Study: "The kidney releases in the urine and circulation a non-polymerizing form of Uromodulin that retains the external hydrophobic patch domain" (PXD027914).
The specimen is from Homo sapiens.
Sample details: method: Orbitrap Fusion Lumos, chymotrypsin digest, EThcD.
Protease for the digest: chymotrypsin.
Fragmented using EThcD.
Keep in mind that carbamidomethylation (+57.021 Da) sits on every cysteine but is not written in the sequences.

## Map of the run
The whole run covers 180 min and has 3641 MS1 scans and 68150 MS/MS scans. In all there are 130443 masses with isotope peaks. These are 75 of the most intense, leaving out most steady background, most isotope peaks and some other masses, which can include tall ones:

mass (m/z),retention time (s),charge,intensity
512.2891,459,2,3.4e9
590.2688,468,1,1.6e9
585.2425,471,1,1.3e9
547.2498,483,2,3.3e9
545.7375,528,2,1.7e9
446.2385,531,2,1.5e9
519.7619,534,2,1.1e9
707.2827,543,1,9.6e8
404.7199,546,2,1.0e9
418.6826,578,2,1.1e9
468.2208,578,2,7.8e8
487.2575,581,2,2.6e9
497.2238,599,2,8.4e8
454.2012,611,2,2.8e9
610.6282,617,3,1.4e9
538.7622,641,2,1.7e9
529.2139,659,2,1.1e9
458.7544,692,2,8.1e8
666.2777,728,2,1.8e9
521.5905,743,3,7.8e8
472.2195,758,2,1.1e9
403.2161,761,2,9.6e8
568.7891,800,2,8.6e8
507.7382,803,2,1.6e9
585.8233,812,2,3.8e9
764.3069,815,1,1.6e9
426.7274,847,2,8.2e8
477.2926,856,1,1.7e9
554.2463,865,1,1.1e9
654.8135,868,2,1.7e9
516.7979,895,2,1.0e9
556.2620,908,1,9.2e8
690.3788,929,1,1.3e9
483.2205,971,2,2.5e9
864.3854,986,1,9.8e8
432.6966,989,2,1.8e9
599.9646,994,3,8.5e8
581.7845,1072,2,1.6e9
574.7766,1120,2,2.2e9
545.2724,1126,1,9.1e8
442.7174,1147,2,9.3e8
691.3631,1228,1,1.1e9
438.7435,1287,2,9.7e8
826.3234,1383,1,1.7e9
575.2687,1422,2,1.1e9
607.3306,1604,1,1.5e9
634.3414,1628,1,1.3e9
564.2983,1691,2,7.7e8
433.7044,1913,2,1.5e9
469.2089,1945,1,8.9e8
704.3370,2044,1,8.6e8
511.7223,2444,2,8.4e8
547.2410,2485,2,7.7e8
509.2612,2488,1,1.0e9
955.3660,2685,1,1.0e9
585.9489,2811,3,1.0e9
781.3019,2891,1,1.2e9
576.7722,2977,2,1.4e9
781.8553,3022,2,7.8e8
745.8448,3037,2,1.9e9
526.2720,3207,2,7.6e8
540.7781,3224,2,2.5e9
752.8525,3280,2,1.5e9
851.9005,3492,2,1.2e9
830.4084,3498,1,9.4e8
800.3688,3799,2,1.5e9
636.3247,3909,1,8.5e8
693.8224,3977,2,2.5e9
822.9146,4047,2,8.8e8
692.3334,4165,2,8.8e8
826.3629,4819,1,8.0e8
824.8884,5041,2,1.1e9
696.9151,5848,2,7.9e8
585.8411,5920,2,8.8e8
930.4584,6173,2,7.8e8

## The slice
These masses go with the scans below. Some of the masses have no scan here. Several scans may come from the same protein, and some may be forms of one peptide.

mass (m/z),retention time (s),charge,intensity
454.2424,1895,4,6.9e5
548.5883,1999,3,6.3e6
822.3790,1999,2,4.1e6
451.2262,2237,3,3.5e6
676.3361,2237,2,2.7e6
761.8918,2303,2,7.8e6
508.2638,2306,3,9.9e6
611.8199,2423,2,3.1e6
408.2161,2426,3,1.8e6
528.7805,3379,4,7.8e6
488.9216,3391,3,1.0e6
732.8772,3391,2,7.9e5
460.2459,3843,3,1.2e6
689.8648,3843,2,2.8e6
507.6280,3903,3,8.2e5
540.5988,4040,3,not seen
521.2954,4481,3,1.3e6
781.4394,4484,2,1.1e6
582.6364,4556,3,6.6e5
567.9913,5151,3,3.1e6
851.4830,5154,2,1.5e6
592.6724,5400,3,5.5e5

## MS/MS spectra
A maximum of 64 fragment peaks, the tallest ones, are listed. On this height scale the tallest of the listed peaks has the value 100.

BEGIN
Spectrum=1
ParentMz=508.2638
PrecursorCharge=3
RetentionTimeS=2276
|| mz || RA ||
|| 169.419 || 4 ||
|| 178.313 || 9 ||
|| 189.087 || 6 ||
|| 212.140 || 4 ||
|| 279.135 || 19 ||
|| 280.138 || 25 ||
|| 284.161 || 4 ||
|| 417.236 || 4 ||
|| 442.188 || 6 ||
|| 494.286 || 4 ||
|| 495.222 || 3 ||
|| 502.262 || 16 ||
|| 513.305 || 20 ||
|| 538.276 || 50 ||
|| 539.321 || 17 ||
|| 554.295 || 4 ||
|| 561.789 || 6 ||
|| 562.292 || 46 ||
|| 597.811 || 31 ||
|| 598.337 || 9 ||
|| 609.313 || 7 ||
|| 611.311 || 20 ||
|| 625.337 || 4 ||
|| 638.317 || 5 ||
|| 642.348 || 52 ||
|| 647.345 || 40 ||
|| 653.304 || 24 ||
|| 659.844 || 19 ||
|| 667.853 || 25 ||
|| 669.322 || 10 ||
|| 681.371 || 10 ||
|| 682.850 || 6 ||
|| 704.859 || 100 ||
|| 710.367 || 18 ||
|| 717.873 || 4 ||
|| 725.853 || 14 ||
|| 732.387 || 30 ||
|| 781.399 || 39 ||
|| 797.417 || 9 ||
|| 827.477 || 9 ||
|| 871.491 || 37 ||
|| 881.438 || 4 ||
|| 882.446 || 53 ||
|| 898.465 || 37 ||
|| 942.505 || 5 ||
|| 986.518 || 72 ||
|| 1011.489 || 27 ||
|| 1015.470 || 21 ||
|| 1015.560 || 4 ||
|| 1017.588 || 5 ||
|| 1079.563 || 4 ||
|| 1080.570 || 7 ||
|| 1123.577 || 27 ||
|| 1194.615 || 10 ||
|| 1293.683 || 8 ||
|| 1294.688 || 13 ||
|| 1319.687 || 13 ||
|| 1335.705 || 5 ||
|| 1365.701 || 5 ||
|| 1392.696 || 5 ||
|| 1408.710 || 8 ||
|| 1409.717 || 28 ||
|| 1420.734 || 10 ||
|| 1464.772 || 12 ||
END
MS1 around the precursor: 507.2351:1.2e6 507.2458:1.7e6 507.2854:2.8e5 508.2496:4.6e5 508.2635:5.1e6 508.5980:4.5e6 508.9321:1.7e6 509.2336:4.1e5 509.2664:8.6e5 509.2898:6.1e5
Best candidate: STLPPETKDHAVDL
Certainty: very strong
Runners-up: n/a
From: Complement C4-A (C4A, P0C0L4) (or a close relative)
Peak assignments:
m/z 704.859: c13++
m/z 986.518: c9
m/z 882.446: z8
m/z 642.348: c6
m/z 538.276: z5
m/z 562.292: c10++
m/z 647.345: c12++
m/z 781.399: z7
m/z 898.465: y8
m/z 871.491: c8
m/z 597.811: c11++
m/z 1011.489: z9
m/z 1123.577: c10
m/z 667.853: y12++
m/z 653.304: z6
m/z 513.305: c5
m/z 611.311: y11++
m/z 659.844: z12++
m/z 710.367: z13++
m/z 502.262: prec-H2O+++
m/z 1319.687: z12+H
m/z 1194.615: c11
m/z 669.322: y6
m/z 1420.734: z13+H
m/z 797.417: y7
m/z 1408.710: c13
m/z 1293.683: c12
m/z 189.087: b2
m/z 881.438: y8-NH3
m/z 284.161: b3-H2O
m/z 417.236: y4
m/z 554.295: y5

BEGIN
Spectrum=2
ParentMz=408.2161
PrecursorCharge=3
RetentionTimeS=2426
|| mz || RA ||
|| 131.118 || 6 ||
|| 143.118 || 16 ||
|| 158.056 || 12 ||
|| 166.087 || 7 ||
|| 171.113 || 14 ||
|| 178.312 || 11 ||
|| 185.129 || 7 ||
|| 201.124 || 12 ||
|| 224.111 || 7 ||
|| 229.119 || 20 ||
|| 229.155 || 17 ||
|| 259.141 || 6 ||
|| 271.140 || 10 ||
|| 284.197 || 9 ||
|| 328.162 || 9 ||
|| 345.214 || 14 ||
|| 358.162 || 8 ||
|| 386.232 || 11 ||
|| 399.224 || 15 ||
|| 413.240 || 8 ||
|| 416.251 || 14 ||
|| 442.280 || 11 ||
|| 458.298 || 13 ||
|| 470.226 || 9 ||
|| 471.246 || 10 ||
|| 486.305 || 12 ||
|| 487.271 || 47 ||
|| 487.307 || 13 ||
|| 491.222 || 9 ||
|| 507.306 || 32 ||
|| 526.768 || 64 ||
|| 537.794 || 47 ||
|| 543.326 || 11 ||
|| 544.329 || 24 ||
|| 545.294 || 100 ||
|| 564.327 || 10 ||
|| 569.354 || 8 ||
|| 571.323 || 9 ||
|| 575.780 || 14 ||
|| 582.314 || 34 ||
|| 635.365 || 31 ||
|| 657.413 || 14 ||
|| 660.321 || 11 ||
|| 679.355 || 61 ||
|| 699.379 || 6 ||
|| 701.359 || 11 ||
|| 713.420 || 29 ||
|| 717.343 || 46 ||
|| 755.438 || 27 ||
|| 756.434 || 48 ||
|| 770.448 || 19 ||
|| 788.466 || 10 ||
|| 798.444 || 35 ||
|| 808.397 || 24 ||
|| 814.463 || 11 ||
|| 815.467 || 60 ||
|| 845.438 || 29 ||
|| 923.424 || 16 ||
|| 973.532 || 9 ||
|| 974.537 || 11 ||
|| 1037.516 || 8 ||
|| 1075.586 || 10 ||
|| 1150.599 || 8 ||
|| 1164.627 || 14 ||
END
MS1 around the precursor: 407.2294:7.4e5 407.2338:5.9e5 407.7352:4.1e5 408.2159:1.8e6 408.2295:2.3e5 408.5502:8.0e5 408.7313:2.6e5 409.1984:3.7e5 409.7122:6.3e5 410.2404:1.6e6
Best candidate: GLLDEDGKKTF
Certainty: very strong
Runners-up: n/a
From: Complement C4-A (C4A, P0C0L4) (or a close relative)
Peak assignments:
m/z 545.294: c5
m/z 526.768: y9++
m/z 679.355: z6
m/z 487.271: c9++
m/z 537.794: c10++
m/z 717.343: c7
m/z 507.306: z4
m/z 845.438: c8
m/z 808.397: z7
m/z 229.119: internal-LD
m/z 143.118: a2
m/z 923.424: z8
m/z 399.224: b4
m/z 171.113: b2
m/z 416.251: c4
m/z 201.124: internal-LD-CO
m/z 974.537: c9 13C
m/z 660.321: c6
m/z 564.327: z5
m/z 471.246: internal-LLDE
m/z 973.532: c9
m/z 470.226: y8++
m/z 284.197: b3
m/z 1150.599: z10+H
m/z 1037.516: z9+H
m/z 358.162: internal-LDE
m/z 166.087: y1

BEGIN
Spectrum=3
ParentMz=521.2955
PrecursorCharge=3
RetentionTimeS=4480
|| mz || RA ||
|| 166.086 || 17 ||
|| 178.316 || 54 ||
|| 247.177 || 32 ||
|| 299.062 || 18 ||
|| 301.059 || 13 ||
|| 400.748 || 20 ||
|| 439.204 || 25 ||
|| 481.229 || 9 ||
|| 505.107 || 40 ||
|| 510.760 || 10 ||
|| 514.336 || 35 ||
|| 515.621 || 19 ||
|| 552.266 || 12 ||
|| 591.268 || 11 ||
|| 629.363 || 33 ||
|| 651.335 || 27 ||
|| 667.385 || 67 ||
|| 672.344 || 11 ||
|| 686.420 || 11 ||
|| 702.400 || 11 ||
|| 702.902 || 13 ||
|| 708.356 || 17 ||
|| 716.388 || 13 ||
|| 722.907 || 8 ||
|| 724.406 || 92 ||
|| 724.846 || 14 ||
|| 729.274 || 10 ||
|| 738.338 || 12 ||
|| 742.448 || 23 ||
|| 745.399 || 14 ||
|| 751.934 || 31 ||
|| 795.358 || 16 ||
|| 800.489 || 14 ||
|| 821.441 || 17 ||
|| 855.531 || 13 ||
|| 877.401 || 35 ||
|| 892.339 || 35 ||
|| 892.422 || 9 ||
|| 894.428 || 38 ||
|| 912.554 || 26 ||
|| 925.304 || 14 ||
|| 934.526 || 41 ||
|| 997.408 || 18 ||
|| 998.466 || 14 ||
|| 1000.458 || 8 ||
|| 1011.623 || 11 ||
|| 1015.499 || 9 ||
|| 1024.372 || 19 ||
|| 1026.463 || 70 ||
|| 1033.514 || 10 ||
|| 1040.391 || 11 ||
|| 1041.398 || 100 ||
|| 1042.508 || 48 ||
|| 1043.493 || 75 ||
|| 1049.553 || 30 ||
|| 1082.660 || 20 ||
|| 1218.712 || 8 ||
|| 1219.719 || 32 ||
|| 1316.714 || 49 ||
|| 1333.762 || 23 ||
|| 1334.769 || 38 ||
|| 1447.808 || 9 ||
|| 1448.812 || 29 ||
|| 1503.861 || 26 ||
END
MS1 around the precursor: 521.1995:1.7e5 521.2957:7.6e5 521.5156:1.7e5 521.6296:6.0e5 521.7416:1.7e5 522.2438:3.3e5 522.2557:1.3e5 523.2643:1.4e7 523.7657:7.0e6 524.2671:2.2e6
Best candidate: TKAPVDLLGVAHNNL
Certainty: very strong
Runners-up: n/a
From: Complement C4-A (C4A, P0C0L4)
Peak assignments:
m/z 724.406: c14++
m/z 667.385: c13++
m/z 934.526: z9
m/z 514.336: c5
m/z 629.363: c6
m/z 1219.719: c12
m/z 247.177: c2
m/z 1049.553: z10
m/z 651.335: z6
m/z 912.554: c9
m/z 1333.762: c13
m/z 742.448: c7
m/z 1082.660: c11
m/z 515.621: prec-NH3+++
m/z 821.441: z8
m/z 708.356: z7
m/z 855.531: c8
m/z 552.266: z5
m/z 1011.623: c10
m/z 481.229: z4
m/z 1447.808: c14
m/z 722.907: z14++
m/z 1218.712: c12-H

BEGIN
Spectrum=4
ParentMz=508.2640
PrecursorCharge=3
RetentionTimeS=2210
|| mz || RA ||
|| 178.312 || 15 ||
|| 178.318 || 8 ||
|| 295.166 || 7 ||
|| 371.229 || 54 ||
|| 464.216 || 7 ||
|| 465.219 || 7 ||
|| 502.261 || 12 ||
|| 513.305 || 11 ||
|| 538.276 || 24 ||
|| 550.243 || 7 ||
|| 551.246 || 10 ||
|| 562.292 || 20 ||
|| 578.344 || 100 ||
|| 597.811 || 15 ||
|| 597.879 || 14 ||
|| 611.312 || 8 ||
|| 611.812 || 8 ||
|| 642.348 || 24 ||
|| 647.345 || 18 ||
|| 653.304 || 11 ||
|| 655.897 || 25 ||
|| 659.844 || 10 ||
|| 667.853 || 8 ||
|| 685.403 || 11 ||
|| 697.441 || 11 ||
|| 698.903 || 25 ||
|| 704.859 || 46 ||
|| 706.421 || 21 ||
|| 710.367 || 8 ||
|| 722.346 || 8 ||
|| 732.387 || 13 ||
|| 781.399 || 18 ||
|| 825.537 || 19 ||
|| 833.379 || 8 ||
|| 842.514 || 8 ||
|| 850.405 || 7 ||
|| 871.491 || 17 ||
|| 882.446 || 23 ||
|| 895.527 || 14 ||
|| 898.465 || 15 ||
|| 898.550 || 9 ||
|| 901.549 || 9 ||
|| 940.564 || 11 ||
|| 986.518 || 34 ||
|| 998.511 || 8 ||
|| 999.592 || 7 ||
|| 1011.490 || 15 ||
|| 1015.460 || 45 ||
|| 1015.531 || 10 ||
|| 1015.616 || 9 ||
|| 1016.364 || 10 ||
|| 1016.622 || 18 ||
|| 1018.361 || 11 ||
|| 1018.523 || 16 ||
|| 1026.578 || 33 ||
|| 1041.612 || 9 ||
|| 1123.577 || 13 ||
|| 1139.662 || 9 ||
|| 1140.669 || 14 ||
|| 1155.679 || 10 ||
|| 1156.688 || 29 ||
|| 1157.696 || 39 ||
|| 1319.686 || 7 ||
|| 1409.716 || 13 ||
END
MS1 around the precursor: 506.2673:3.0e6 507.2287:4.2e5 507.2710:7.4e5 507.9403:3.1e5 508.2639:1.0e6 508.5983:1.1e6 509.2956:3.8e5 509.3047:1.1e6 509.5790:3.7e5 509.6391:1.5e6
The same precursor as scan 1. Recurring here: scan 1's y12++, z5, z6, z7, z8, z9, z12++ and z13++.
Best candidate: STLPPETKDHAVDL
Certainty: very strong
Runners-up: n/a
From: Complement C4-A (C4A, P0C0L4) (or a close relative)
Peak assignments:
m/z 704.859: c13++
m/z 986.518: c9
m/z 538.276: z5
m/z 642.348: c6
m/z 882.446: z8
m/z 562.292: c10++
m/z 647.345: c12++
m/z 781.399: z7
m/z 871.491: c8
m/z 898.465: y8
m/z 597.811: c11++
m/z 1011.490: z9
m/z 1123.577: c10
m/z 502.261: prec-H2O+++
m/z 653.304: z6
m/z 513.305: c5
m/z 659.844: z12++
m/z 667.853: y12++
m/z 611.812: y11++ 13C
m/z 611.312: y11++
m/z 710.367: z13++
m/z 1319.686: z12+H

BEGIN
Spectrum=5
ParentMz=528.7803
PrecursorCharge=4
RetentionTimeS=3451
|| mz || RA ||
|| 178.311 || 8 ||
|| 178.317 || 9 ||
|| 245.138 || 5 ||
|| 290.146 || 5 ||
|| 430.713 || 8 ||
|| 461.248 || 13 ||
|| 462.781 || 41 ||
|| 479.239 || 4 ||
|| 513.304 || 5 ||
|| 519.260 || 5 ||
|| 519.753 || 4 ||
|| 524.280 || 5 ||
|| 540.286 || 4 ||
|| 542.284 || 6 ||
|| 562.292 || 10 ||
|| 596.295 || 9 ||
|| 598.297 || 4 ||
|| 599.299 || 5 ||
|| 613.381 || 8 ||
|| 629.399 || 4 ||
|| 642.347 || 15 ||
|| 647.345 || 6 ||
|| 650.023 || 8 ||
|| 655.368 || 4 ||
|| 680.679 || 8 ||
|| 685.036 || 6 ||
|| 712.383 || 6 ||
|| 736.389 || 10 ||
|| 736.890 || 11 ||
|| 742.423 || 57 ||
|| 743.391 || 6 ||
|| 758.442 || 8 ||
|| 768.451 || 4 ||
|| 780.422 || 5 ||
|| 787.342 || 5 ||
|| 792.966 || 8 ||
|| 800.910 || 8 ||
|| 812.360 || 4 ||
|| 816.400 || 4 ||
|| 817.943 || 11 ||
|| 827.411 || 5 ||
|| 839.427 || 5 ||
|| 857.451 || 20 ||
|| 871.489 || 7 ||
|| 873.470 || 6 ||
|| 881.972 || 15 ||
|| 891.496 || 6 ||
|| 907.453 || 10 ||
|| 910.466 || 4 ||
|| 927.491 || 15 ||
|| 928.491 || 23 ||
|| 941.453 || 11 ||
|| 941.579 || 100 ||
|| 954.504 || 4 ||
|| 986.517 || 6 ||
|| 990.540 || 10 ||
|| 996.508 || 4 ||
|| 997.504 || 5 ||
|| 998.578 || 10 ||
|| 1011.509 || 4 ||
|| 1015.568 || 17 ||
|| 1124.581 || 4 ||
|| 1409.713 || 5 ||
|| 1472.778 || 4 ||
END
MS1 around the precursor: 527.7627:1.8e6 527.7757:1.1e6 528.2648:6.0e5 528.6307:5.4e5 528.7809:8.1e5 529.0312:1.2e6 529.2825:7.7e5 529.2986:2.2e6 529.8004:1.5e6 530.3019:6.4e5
Against scan 4, the neutral mass is about 589.32 Da heavier. Shared peaks include scan 4's c5, c6, c8, c9, c10++ and c12++. Moved by the same mass, divided by the ion's charge: that scan's z12++ to 954.504 (z17++ here).
Best candidate: STLPPETKDHAVDLIQKGY
Certainty: very strong
Runners-up: n/a
From: Complement C4-A (C4A, P0C0L4) (or a close relative)
Peak assignments:
m/z 857.451: y15++
m/z 642.347: c6
m/z 881.972: c16++
m/z 817.943: c15++
m/z 736.890: z13++ 13C
m/z 990.540: z9
m/z 562.292: c10++
m/z 736.389: z13++
m/z 650.023: c18+++
m/z 800.910: z14++
m/z 871.489: c8
m/z 743.391: c7
m/z 986.517: c9
m/z 647.345: c12++
m/z 513.304: c5
m/z 524.280: prec-H2O++++
m/z 954.504: z17++
m/z 479.239: z4
m/z 1472.778: z13+H

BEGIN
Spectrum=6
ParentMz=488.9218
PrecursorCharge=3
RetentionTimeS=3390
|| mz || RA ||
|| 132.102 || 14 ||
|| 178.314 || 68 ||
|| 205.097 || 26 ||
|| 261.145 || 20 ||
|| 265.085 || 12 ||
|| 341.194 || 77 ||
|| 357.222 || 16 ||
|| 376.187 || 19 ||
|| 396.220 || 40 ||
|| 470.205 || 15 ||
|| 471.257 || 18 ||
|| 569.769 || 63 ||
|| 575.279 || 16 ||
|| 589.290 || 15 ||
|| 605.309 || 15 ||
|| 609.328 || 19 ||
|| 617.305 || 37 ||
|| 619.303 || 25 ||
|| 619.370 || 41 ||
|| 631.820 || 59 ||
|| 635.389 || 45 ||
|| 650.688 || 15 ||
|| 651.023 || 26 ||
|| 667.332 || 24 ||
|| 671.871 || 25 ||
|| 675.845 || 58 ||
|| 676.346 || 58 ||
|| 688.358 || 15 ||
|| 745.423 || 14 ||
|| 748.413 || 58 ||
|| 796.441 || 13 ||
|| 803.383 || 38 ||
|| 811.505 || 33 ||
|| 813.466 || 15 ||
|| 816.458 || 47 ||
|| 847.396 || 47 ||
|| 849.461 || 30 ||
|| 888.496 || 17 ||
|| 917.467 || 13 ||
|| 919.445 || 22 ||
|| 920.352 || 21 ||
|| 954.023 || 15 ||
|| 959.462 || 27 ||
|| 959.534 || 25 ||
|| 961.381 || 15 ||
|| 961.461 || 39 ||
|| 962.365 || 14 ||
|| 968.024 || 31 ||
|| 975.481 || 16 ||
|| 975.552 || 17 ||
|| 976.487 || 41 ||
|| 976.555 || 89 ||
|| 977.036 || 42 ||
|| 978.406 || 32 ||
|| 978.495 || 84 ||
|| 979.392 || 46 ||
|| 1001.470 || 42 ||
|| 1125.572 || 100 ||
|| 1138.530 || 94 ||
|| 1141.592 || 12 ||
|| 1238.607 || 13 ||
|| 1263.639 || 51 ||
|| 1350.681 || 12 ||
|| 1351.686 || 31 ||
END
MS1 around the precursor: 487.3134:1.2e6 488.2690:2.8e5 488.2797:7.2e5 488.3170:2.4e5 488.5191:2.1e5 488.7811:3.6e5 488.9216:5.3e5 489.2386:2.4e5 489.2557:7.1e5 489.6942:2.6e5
Best candidate: VSHFETEGPHVLL
Certainty: very strong
Runners-up: n/a
From: Complement C4-A (C4A, P0C0L4) (or a close relative)
Peak assignments:
m/z 1125.572: z10
m/z 1138.530: c10
m/z 978.495: z9
m/z 341.194: c3
m/z 569.769: c10++
m/z 631.820: z11++
m/z 748.413: z7
m/z 676.346: c12++ 13C
m/z 675.845: c12++
m/z 1263.639: z11+H
m/z 847.396: c7
m/z 635.389: y6
m/z 1001.470: c9
m/z 619.370: z6
m/z 617.305: c5
m/z 849.461: z8
m/z 619.303: c11++
m/z 667.332: b12++
m/z 132.102: y1
m/z 1141.592: y10
m/z 1350.681: c12

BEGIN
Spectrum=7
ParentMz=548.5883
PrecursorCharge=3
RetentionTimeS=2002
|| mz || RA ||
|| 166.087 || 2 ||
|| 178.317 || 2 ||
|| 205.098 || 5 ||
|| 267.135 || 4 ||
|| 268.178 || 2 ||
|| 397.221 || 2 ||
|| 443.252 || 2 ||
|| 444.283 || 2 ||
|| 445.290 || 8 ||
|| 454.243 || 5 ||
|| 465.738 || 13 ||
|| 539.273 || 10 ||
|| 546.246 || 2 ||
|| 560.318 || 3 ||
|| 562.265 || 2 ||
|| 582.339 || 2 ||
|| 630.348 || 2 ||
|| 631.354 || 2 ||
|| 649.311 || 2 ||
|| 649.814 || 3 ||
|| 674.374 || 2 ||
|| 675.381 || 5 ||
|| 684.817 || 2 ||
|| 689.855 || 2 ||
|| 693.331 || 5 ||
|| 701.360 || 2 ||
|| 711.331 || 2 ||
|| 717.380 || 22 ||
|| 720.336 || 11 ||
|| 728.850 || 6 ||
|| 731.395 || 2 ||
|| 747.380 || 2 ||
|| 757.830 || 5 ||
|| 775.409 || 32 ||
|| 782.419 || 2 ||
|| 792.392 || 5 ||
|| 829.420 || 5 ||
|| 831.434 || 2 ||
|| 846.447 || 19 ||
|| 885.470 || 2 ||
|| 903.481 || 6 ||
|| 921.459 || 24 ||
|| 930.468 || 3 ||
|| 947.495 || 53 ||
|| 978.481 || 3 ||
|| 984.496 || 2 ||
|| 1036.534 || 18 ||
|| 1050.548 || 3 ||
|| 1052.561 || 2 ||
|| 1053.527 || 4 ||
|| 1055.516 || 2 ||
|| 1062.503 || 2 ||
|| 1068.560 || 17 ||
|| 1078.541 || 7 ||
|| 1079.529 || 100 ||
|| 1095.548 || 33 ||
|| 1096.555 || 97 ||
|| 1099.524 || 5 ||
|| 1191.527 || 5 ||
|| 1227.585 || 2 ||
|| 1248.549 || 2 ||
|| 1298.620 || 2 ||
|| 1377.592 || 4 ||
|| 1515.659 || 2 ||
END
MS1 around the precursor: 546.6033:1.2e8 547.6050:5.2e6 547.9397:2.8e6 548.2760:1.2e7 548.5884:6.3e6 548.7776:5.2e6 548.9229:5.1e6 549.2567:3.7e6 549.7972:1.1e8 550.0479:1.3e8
Best candidate: LHEGKAEMADQASAW
Certainty: strong
Runners-up: n/a
From: Complement C4-A (C4A, P0C0L4)
Peak assignments:
m/z 720.336: b14++
m/z 728.850: c14++
m/z 454.243: c4
m/z 1191.527: z11
m/z 757.830: z14++
m/z 1099.524: c10
m/z 693.331: c13++
m/z 205.098: y1
m/z 1377.592: z13
m/z 649.814: c12++
m/z 1248.549: z12
m/z 546.246: z5
m/z 397.221: c3
m/z 782.419: c7
m/z 268.178: c2
m/z 684.817: b13++
m/z 747.380: b7-H2O
m/z 1515.659: z14+H
m/z 562.265: y5
m/z 984.496: c9
m/z 711.331: b14-H2O++
m/z 1227.585: c11
m/z 582.339: c5
m/z 1298.620: c12

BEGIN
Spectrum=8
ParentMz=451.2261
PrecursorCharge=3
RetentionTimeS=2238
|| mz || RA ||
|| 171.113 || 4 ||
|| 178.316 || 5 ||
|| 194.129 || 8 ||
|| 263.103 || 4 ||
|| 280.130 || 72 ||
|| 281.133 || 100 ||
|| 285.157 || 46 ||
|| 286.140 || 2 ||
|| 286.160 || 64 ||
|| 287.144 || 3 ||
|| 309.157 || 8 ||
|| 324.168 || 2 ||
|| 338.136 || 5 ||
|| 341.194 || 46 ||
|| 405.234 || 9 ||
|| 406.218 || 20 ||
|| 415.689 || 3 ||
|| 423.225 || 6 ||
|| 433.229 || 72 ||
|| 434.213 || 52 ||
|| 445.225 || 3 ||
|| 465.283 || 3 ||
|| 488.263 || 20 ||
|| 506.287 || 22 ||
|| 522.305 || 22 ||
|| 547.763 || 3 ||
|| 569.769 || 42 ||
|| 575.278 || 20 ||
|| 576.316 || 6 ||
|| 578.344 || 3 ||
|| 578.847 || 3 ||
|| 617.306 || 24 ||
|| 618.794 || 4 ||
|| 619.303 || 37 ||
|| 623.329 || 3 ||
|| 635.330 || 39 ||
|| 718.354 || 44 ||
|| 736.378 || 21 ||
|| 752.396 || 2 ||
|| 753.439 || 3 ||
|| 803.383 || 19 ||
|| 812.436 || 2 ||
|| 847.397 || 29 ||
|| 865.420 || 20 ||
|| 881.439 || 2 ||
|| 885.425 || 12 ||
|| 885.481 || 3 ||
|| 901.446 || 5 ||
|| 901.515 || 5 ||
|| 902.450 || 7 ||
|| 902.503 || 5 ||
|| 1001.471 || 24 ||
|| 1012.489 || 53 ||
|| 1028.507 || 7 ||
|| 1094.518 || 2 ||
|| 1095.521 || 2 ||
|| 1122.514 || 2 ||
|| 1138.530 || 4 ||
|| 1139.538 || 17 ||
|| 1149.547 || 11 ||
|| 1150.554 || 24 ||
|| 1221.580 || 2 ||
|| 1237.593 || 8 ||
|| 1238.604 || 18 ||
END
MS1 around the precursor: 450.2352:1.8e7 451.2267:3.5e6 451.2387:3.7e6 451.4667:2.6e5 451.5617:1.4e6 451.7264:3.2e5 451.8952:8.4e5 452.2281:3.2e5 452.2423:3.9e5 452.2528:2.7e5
Compared with scan 6, this peptide measures about 113.09 Da lighter. The peaks in common include that scan's c3, c5, c7, c9, c10, c10++ and c11++. Moved by the same mass: that scan's c12 to 1237.593 (c11 here), y6 to 522.305 (y5 here), y10 to 1028.507 (y9 here), z6 to 506.287 (z5 here), z7 to 635.330 (z6 here).
Best candidate: VSHFETEGPHVL
Certainty: very strong
Runners-up: n/a
From: Complement C4-A (C4A, P0C0L4) (or a close relative)
Peak assignments:
m/z 1012.489: z9
m/z 341.194: c3
m/z 718.354: c6
m/z 569.769: c10++
m/z 635.330: z6
m/z 619.303: c11++
m/z 847.397: c7
m/z 1150.554: z10+H
m/z 617.306: c5
m/z 1001.471: c9
m/z 522.305: y5
m/z 506.287: z5
m/z 736.378: z7
m/z 488.263: c4
m/z 575.278: z10++
m/z 865.420: z8
m/z 1149.547: z10
m/z 1237.593: c11
m/z 309.157: c5++
m/z 1028.507: y9
m/z 618.794: z11++
m/z 1138.530: c10
m/z 445.225: prec-H2O+++
m/z 415.689: b7++
m/z 465.283: y4
m/z 752.396: y7
m/z 324.168: b3
m/z 881.439: y8

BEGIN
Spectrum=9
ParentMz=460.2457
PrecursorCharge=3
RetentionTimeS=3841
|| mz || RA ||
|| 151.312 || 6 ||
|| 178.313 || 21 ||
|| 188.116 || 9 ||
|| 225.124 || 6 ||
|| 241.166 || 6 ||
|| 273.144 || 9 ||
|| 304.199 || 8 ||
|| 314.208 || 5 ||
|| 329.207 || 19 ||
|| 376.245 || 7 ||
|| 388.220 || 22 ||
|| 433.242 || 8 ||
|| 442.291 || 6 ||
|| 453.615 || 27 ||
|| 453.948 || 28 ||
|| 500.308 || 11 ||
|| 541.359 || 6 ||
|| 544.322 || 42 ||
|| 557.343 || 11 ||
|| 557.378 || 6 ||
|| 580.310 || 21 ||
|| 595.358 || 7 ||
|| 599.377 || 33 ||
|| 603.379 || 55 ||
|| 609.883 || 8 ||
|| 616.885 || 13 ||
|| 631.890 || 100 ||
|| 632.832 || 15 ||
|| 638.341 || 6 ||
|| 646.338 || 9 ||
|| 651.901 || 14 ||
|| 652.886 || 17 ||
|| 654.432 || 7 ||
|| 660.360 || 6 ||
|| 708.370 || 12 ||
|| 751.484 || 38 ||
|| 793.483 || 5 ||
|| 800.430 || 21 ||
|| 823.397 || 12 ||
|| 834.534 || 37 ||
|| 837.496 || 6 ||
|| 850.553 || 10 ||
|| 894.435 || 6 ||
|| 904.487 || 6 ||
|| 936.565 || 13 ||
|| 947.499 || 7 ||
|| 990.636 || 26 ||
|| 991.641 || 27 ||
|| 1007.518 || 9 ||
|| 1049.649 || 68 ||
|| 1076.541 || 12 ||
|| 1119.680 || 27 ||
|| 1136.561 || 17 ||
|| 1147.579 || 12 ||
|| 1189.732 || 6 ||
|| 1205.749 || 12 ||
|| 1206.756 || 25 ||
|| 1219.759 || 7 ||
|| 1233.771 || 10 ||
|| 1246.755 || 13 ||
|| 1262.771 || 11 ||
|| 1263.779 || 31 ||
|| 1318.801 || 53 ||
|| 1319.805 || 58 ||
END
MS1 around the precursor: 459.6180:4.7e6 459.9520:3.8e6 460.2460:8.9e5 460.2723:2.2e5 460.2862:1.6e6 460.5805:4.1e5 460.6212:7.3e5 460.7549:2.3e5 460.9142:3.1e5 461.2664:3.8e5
Best candidate: SKAEFQDALEKL
Certainty: very strong
Runners-up: n/a
From: Complement C4-A (C4A, P0C0L4) (or a close relative)
Peak assignments:
m/z 580.310: c5
m/z 800.430: z7
m/z 1136.561: c10
m/z 632.832: c11++
m/z 823.397: c7
m/z 708.370: c6
m/z 1076.541: z9
m/z 1147.579: z10
m/z 557.343: z5
m/z 1007.518: c9
m/z 273.144: b5-H2O++
m/z 304.199: c3
m/z 433.242: c4
m/z 947.499: z8
m/z 638.341: z11++
m/z 894.435: c8

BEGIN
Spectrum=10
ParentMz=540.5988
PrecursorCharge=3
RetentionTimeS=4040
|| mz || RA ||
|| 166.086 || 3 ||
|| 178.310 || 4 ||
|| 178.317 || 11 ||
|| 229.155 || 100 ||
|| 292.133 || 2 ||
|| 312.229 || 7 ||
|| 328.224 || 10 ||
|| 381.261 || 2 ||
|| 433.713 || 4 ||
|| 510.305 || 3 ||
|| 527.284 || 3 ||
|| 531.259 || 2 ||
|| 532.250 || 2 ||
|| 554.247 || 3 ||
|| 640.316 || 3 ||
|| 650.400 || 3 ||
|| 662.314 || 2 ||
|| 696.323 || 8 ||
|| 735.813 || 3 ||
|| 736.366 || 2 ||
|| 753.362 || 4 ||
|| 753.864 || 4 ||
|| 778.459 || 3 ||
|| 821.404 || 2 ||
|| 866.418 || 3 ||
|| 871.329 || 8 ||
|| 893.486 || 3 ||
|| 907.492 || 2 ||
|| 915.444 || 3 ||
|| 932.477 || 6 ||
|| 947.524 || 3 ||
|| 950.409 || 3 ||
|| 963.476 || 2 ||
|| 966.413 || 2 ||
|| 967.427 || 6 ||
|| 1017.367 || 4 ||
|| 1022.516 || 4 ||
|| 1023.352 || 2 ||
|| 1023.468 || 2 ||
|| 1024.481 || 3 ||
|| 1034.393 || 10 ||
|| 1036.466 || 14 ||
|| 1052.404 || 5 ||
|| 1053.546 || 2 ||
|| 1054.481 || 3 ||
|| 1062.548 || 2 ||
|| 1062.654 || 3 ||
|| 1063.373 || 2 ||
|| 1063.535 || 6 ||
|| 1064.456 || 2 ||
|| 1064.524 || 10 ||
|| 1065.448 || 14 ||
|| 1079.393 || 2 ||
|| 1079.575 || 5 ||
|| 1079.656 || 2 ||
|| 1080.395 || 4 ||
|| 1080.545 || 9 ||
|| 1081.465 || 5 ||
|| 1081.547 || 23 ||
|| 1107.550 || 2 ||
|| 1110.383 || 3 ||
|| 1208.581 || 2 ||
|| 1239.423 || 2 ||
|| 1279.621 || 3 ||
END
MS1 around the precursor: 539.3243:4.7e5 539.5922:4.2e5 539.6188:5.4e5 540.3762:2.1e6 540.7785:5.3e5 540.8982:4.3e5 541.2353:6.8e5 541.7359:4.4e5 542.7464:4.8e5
Best candidate: HHGLAVFQDEGAEPL
Certainty: strong
Runners-up: n/a
From: Complement C4-A (C4A, P0C0L4) (or a close relative)
Peak assignments:
m/z 229.155: y2
m/z 696.323: b13++
m/z 753.864: c14++ 13C
m/z 753.362: c14++
m/z 1022.516: c9
m/z 1279.621: c12
m/z 640.316: c12++
m/z 907.492: c8
m/z 1208.581: c11

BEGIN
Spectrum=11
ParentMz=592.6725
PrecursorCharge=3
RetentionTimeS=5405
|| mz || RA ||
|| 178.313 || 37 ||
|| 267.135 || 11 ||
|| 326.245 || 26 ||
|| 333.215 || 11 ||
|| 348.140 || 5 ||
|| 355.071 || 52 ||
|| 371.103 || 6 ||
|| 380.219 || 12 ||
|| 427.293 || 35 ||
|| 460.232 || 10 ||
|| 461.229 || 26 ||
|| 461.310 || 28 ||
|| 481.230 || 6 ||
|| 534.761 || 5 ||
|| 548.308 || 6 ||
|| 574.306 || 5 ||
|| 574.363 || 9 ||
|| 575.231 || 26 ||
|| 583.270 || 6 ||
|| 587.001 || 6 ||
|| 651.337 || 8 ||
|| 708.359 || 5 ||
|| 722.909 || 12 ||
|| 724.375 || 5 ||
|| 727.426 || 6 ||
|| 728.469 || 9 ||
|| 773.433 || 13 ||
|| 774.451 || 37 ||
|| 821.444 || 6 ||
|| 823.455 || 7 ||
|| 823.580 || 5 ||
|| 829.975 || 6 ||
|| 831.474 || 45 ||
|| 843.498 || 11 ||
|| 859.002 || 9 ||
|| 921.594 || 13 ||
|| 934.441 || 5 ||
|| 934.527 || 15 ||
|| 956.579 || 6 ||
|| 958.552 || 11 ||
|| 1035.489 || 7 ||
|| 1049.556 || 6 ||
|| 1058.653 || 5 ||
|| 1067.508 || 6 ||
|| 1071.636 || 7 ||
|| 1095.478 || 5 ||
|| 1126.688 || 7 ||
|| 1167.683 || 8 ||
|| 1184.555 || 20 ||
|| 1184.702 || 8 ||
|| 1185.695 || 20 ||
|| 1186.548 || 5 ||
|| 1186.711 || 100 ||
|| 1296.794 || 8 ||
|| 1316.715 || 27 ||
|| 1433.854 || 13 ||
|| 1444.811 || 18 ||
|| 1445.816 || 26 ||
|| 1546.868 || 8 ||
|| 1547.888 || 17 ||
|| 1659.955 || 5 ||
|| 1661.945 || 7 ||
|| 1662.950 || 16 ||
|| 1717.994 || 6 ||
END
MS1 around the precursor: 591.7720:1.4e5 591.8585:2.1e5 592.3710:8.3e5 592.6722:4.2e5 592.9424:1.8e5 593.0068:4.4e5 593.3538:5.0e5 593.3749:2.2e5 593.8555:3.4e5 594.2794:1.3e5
Against scan 3, this peptide measures about 214.13 Da heavier. The peaks in common include scan 3's z4, z6, z7, z8, z9, z10 and z14++. Shifted by that mass: that scan's c2 to 461.310 (c4 here), c5 to 728.469 (c7 here), c6 to 843.498 (c8 here), c7 to 956.579 (c9 here), c9 to 1126.688 (c11 here).
Best candidate: TLTKAPVDLLGVAHNNL
Certainty: very strong
Runners-up: n/a
From: Complement C4-A (C4A, P0C0L4)
Peak assignments:
m/z 831.474: c16++
m/z 774.451: c15++
m/z 461.310: c4
m/z 1316.715: z13
m/z 1445.816: z14+H
m/z 1444.811: z14
m/z 1547.888: c15
m/z 934.527: z9
m/z 773.433: z15++
m/z 1433.854: c14
m/z 722.909: z14++
m/z 843.498: c8
m/z 333.215: c3
m/z 728.469: c7
m/z 1546.868: z15+H
m/z 651.337: z6
m/z 1296.794: c13
m/z 1126.688: c11
m/z 1661.945: c16
m/z 829.975: z16++
m/z 587.001: prec-NH3+++
m/z 481.230: z4
m/z 956.579: c9
m/z 821.444: z8
m/z 1049.556: z10
m/z 708.359: z7
m/z 1659.955: z16+H
m/z 574.306: y11-NH3++
m/z 724.375: y7

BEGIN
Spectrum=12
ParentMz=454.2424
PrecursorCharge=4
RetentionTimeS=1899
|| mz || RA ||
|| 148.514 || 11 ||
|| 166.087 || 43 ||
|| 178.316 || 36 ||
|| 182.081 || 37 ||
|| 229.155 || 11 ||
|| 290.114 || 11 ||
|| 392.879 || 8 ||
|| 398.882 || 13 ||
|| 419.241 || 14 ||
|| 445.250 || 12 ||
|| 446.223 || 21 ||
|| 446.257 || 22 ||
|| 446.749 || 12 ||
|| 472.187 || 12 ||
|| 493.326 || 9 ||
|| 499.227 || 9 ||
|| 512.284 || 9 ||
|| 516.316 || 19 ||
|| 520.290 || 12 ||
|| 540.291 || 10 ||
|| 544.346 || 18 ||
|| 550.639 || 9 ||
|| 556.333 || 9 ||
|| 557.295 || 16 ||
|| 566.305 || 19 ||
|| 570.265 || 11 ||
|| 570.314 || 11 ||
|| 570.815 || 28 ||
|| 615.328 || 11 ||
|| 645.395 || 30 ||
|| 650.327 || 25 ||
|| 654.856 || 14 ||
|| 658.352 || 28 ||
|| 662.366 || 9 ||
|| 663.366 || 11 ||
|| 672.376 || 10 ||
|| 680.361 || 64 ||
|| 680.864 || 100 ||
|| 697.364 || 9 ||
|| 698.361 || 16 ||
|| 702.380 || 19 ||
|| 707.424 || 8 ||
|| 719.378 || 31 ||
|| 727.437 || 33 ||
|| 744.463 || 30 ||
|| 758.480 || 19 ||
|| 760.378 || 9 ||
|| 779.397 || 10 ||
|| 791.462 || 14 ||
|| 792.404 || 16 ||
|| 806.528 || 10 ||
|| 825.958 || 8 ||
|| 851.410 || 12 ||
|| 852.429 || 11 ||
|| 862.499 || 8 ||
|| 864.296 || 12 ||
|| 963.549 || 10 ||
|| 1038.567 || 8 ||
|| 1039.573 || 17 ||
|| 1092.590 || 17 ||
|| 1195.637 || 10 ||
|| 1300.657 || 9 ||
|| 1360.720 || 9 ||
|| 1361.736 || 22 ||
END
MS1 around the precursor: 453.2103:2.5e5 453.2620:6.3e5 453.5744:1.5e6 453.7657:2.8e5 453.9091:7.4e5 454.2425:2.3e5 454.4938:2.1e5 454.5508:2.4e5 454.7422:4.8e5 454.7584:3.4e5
Best candidate: QIEKEGAIHREELVY
Certainty: strong
Runners-up: n/a
From: Complement C4-A (C4A, P0C0L4) (or a close relative)
Peak assignments:
m/z 182.081: y1
m/z 719.378: c12++
m/z 650.327: z11++
m/z 702.380: c6
m/z 516.316: c4
m/z 557.295: z9++
m/z 792.404: z6
m/z 654.856: c11++
m/z 550.639: c14+++
m/z 1300.657: z11+H
m/z 512.284: c9++

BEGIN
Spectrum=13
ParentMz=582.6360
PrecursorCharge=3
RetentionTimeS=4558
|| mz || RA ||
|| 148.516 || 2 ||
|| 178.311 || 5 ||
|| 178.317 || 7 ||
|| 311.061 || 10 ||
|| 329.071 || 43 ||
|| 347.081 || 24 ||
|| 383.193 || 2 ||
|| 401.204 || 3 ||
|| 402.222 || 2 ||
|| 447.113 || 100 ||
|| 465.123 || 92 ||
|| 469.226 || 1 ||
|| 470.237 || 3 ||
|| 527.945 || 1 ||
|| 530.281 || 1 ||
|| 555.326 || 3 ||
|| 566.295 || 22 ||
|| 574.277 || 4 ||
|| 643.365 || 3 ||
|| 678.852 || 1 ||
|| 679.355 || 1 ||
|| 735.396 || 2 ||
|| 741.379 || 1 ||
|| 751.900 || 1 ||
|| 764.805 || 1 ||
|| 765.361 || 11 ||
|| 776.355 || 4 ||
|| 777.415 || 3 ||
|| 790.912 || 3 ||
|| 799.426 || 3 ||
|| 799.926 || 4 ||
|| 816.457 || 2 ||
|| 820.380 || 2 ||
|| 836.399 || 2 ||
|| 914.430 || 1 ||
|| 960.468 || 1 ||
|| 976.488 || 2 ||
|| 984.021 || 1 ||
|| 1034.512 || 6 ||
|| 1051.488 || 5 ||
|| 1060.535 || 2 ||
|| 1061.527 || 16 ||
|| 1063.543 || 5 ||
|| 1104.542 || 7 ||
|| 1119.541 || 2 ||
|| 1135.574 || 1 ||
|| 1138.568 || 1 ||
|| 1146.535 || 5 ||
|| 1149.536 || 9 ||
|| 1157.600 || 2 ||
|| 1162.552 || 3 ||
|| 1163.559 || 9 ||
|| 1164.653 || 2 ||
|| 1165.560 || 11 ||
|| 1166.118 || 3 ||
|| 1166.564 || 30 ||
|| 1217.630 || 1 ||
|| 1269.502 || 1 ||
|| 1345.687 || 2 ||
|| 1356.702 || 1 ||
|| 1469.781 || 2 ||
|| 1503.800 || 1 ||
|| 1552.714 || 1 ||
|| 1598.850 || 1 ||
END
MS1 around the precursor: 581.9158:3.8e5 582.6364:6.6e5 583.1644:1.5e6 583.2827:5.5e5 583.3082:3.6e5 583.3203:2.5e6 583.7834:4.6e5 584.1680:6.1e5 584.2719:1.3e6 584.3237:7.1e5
Best candidate: NNRQIRGLEEELQF
Certainty: strong
Runners-up: n/a
From: Complement C4-A (C4A, P0C0L4) (or a close relative)
Peak assignments:
m/z 1104.542: z9
m/z 799.926: c13++ 13C
m/z 776.355: y6-H2O
m/z 799.426: c13++
m/z 790.912: b13++
m/z 643.365: c5
m/z 735.396: c12++
m/z 1345.687: z11
m/z 402.222: c3
m/z 1469.781: c12
m/z 679.355: c11++ 13C
m/z 1356.702: c11
m/z 530.281: c4
m/z 678.852: c11++
m/z 1217.630: z10

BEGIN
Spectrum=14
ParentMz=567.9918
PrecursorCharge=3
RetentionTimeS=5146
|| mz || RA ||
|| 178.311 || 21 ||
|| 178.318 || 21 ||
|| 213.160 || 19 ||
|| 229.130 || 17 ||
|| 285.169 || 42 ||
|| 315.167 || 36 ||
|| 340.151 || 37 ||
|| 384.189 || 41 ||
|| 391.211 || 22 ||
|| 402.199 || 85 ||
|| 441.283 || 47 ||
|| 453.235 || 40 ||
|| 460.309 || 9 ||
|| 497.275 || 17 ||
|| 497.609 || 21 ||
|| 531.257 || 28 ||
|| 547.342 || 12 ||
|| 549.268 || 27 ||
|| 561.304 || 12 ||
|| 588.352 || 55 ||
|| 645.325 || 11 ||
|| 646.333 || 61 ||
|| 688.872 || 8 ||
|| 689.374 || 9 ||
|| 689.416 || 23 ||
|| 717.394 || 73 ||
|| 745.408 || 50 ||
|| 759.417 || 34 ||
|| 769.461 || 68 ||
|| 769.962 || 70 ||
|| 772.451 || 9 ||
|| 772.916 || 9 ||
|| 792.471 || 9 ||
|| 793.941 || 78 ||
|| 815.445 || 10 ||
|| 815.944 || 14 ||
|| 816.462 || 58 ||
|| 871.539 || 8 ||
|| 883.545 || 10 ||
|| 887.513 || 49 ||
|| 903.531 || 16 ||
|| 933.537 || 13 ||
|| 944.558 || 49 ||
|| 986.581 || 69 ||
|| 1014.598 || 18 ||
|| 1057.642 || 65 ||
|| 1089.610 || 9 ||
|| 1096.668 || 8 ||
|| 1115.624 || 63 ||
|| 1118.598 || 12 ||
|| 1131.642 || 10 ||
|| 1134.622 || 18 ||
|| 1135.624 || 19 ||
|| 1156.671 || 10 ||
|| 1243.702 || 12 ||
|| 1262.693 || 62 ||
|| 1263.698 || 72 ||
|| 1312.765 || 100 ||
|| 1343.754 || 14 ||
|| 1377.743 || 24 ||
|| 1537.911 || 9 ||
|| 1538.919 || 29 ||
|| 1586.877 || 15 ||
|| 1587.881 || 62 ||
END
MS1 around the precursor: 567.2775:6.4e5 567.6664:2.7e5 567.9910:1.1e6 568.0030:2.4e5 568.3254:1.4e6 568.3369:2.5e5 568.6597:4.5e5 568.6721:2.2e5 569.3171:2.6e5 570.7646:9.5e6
Best candidate: VLPNFEVKITPGKPY
Certainty: very strong
Runners-up: n/a
From: Complement C4-A (C4A, P0C0L4) (or a close relative)
Peak assignments:
m/z 1312.765: c12
m/z 793.941: z14++
m/z 717.394: c6
m/z 1263.698: z11+H
m/z 769.962: c14++ 13C
m/z 986.581: z9
m/z 769.461: c14++
m/z 1057.642: c9
m/z 1115.624: z10
m/z 1587.881: z14+H
m/z 1262.693: z11
m/z 646.333: z6
m/z 816.462: c7
m/z 588.352: c5
m/z 745.408: y13++
m/z 944.558: c8
m/z 887.513: z8
m/z 441.283: c4
m/z 759.417: z7
m/z 1377.743: z12+H
m/z 391.211: z3
m/z 497.609: y13+++ 13C
m/z 213.160: b2
m/z 497.275: y13+++
m/z 903.531: y8
m/z 1586.877: z14
m/z 561.304: y5
m/z 645.325: y6-NH3
m/z 1131.642: y10
m/z 689.374: z12++ 13C
m/z 1537.911: c14
m/z 688.872: z12++

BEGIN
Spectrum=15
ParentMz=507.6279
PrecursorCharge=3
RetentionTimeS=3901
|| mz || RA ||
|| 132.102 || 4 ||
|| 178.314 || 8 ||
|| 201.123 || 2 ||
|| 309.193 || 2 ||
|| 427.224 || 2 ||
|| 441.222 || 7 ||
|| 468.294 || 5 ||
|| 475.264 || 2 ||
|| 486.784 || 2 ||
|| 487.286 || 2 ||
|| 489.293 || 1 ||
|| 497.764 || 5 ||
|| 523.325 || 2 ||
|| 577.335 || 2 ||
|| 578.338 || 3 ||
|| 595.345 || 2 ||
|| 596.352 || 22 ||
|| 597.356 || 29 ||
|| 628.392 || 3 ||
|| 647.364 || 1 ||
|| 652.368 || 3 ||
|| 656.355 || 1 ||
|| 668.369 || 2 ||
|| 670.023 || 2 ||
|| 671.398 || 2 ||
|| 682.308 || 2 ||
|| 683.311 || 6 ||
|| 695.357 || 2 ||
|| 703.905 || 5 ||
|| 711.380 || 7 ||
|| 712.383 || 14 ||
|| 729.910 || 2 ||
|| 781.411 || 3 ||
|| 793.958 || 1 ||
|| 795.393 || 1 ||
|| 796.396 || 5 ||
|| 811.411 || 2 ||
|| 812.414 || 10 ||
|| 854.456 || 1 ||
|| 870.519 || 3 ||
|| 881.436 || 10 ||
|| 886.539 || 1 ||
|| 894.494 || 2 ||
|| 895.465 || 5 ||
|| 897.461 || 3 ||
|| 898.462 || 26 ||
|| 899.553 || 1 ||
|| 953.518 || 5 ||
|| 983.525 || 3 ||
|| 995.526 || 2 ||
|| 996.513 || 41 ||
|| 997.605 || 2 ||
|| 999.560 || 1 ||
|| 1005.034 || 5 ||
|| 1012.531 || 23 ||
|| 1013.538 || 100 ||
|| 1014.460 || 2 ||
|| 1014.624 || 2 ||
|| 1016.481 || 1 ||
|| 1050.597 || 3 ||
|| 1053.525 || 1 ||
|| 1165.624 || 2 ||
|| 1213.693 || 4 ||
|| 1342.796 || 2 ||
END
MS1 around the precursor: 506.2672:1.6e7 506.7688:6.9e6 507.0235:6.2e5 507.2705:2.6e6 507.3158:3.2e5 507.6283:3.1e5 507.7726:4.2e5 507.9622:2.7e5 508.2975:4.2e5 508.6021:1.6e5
Best candidate: YKTIEELRDKIL
Certainty: strong
Runners-up: n/a
From: Keratin, type I cytoskeletal 13 (KRT13, P13646) (or a close relative), a common contaminant
Peak assignments:
m/z 703.905: c11++
m/z 1213.693: z10
m/z 132.102: y1
m/z 781.411: c6
m/z 1050.597: c8
m/z 652.368: c5
m/z 870.519: z7
m/z 628.392: z5
m/z 894.494: c7
m/z 309.193: c2
m/z 1165.624: c9
m/z 671.398: z11++
m/z 523.325: c4
m/z 1342.796: z11+H
m/z 999.560: z8
m/z 647.364: c10++
m/z 886.539: y7

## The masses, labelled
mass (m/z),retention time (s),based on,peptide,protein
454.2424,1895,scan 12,QIEKEGAIHREELVY,C4A (or a close relative)
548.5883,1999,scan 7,LHEGKAEMADQASAW,C4A
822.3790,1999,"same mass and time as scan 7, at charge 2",LHEGKAEMADQASAW,C4A
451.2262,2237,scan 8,VSHFETEGPHVL,C4A (or a close relative)
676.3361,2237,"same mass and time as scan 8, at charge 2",VSHFETEGPHVL,C4A (or a close relative)
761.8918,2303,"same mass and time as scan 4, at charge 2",STLPPETKDHAVDL,C4A (or a close relative)
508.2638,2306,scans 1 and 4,STLPPETKDHAVDL,C4A (or a close relative)
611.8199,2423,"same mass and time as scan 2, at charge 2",GLLDEDGKKTF,C4A (or a close relative)
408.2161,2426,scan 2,GLLDEDGKKTF,C4A (or a close relative)
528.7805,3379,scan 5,STLPPETKDHAVDLIQKGY,C4A (or a close relative)
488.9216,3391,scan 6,VSHFETEGPHVLL,C4A (or a close relative)
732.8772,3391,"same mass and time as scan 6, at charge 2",VSHFETEGPHVLL,C4A (or a close relative)
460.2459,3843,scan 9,SKAEFQDALEKL,C4A (or a close relative)
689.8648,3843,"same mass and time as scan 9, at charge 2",SKAEFQDALEKL,C4A (or a close relative)
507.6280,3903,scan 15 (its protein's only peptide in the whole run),YKTIEELRDKIL,"KRT13 (or a close relative), a contaminant (rests on one peptide)"
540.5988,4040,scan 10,HHGLAVFQDEGAEPL,C4A (or a close relative)
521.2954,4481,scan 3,TKAPVDLLGVAHNNL,C4A
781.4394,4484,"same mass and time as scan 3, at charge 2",TKAPVDLLGVAHNNL,C4A
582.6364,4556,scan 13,NNRQIRGLEEELQF,C4A (or a close relative)
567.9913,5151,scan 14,VLPNFEVKITPGKPY,C4A (or a close relative)
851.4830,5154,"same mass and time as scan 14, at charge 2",VLPNFEVKITPGKPY,C4A (or a close relative)
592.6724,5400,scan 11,TLTKAPVDLLGVAHNNL,C4A

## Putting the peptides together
- Scans 1, 2, 3, 4, 5, 6, 7, 8, 9, 10, 11, 12, 13 and 14: 13 peptides of Complement C4-A (C4A, P0C0L4). These scans cover residues 237-251, 285-295, 315-326, 932-946, 1035-1053, 1150-1164, 1201-1217, 1274-1288, 1347-1360 and 1512-1524 of its 1744 residues. 10 of the peptides could also come from a close relative.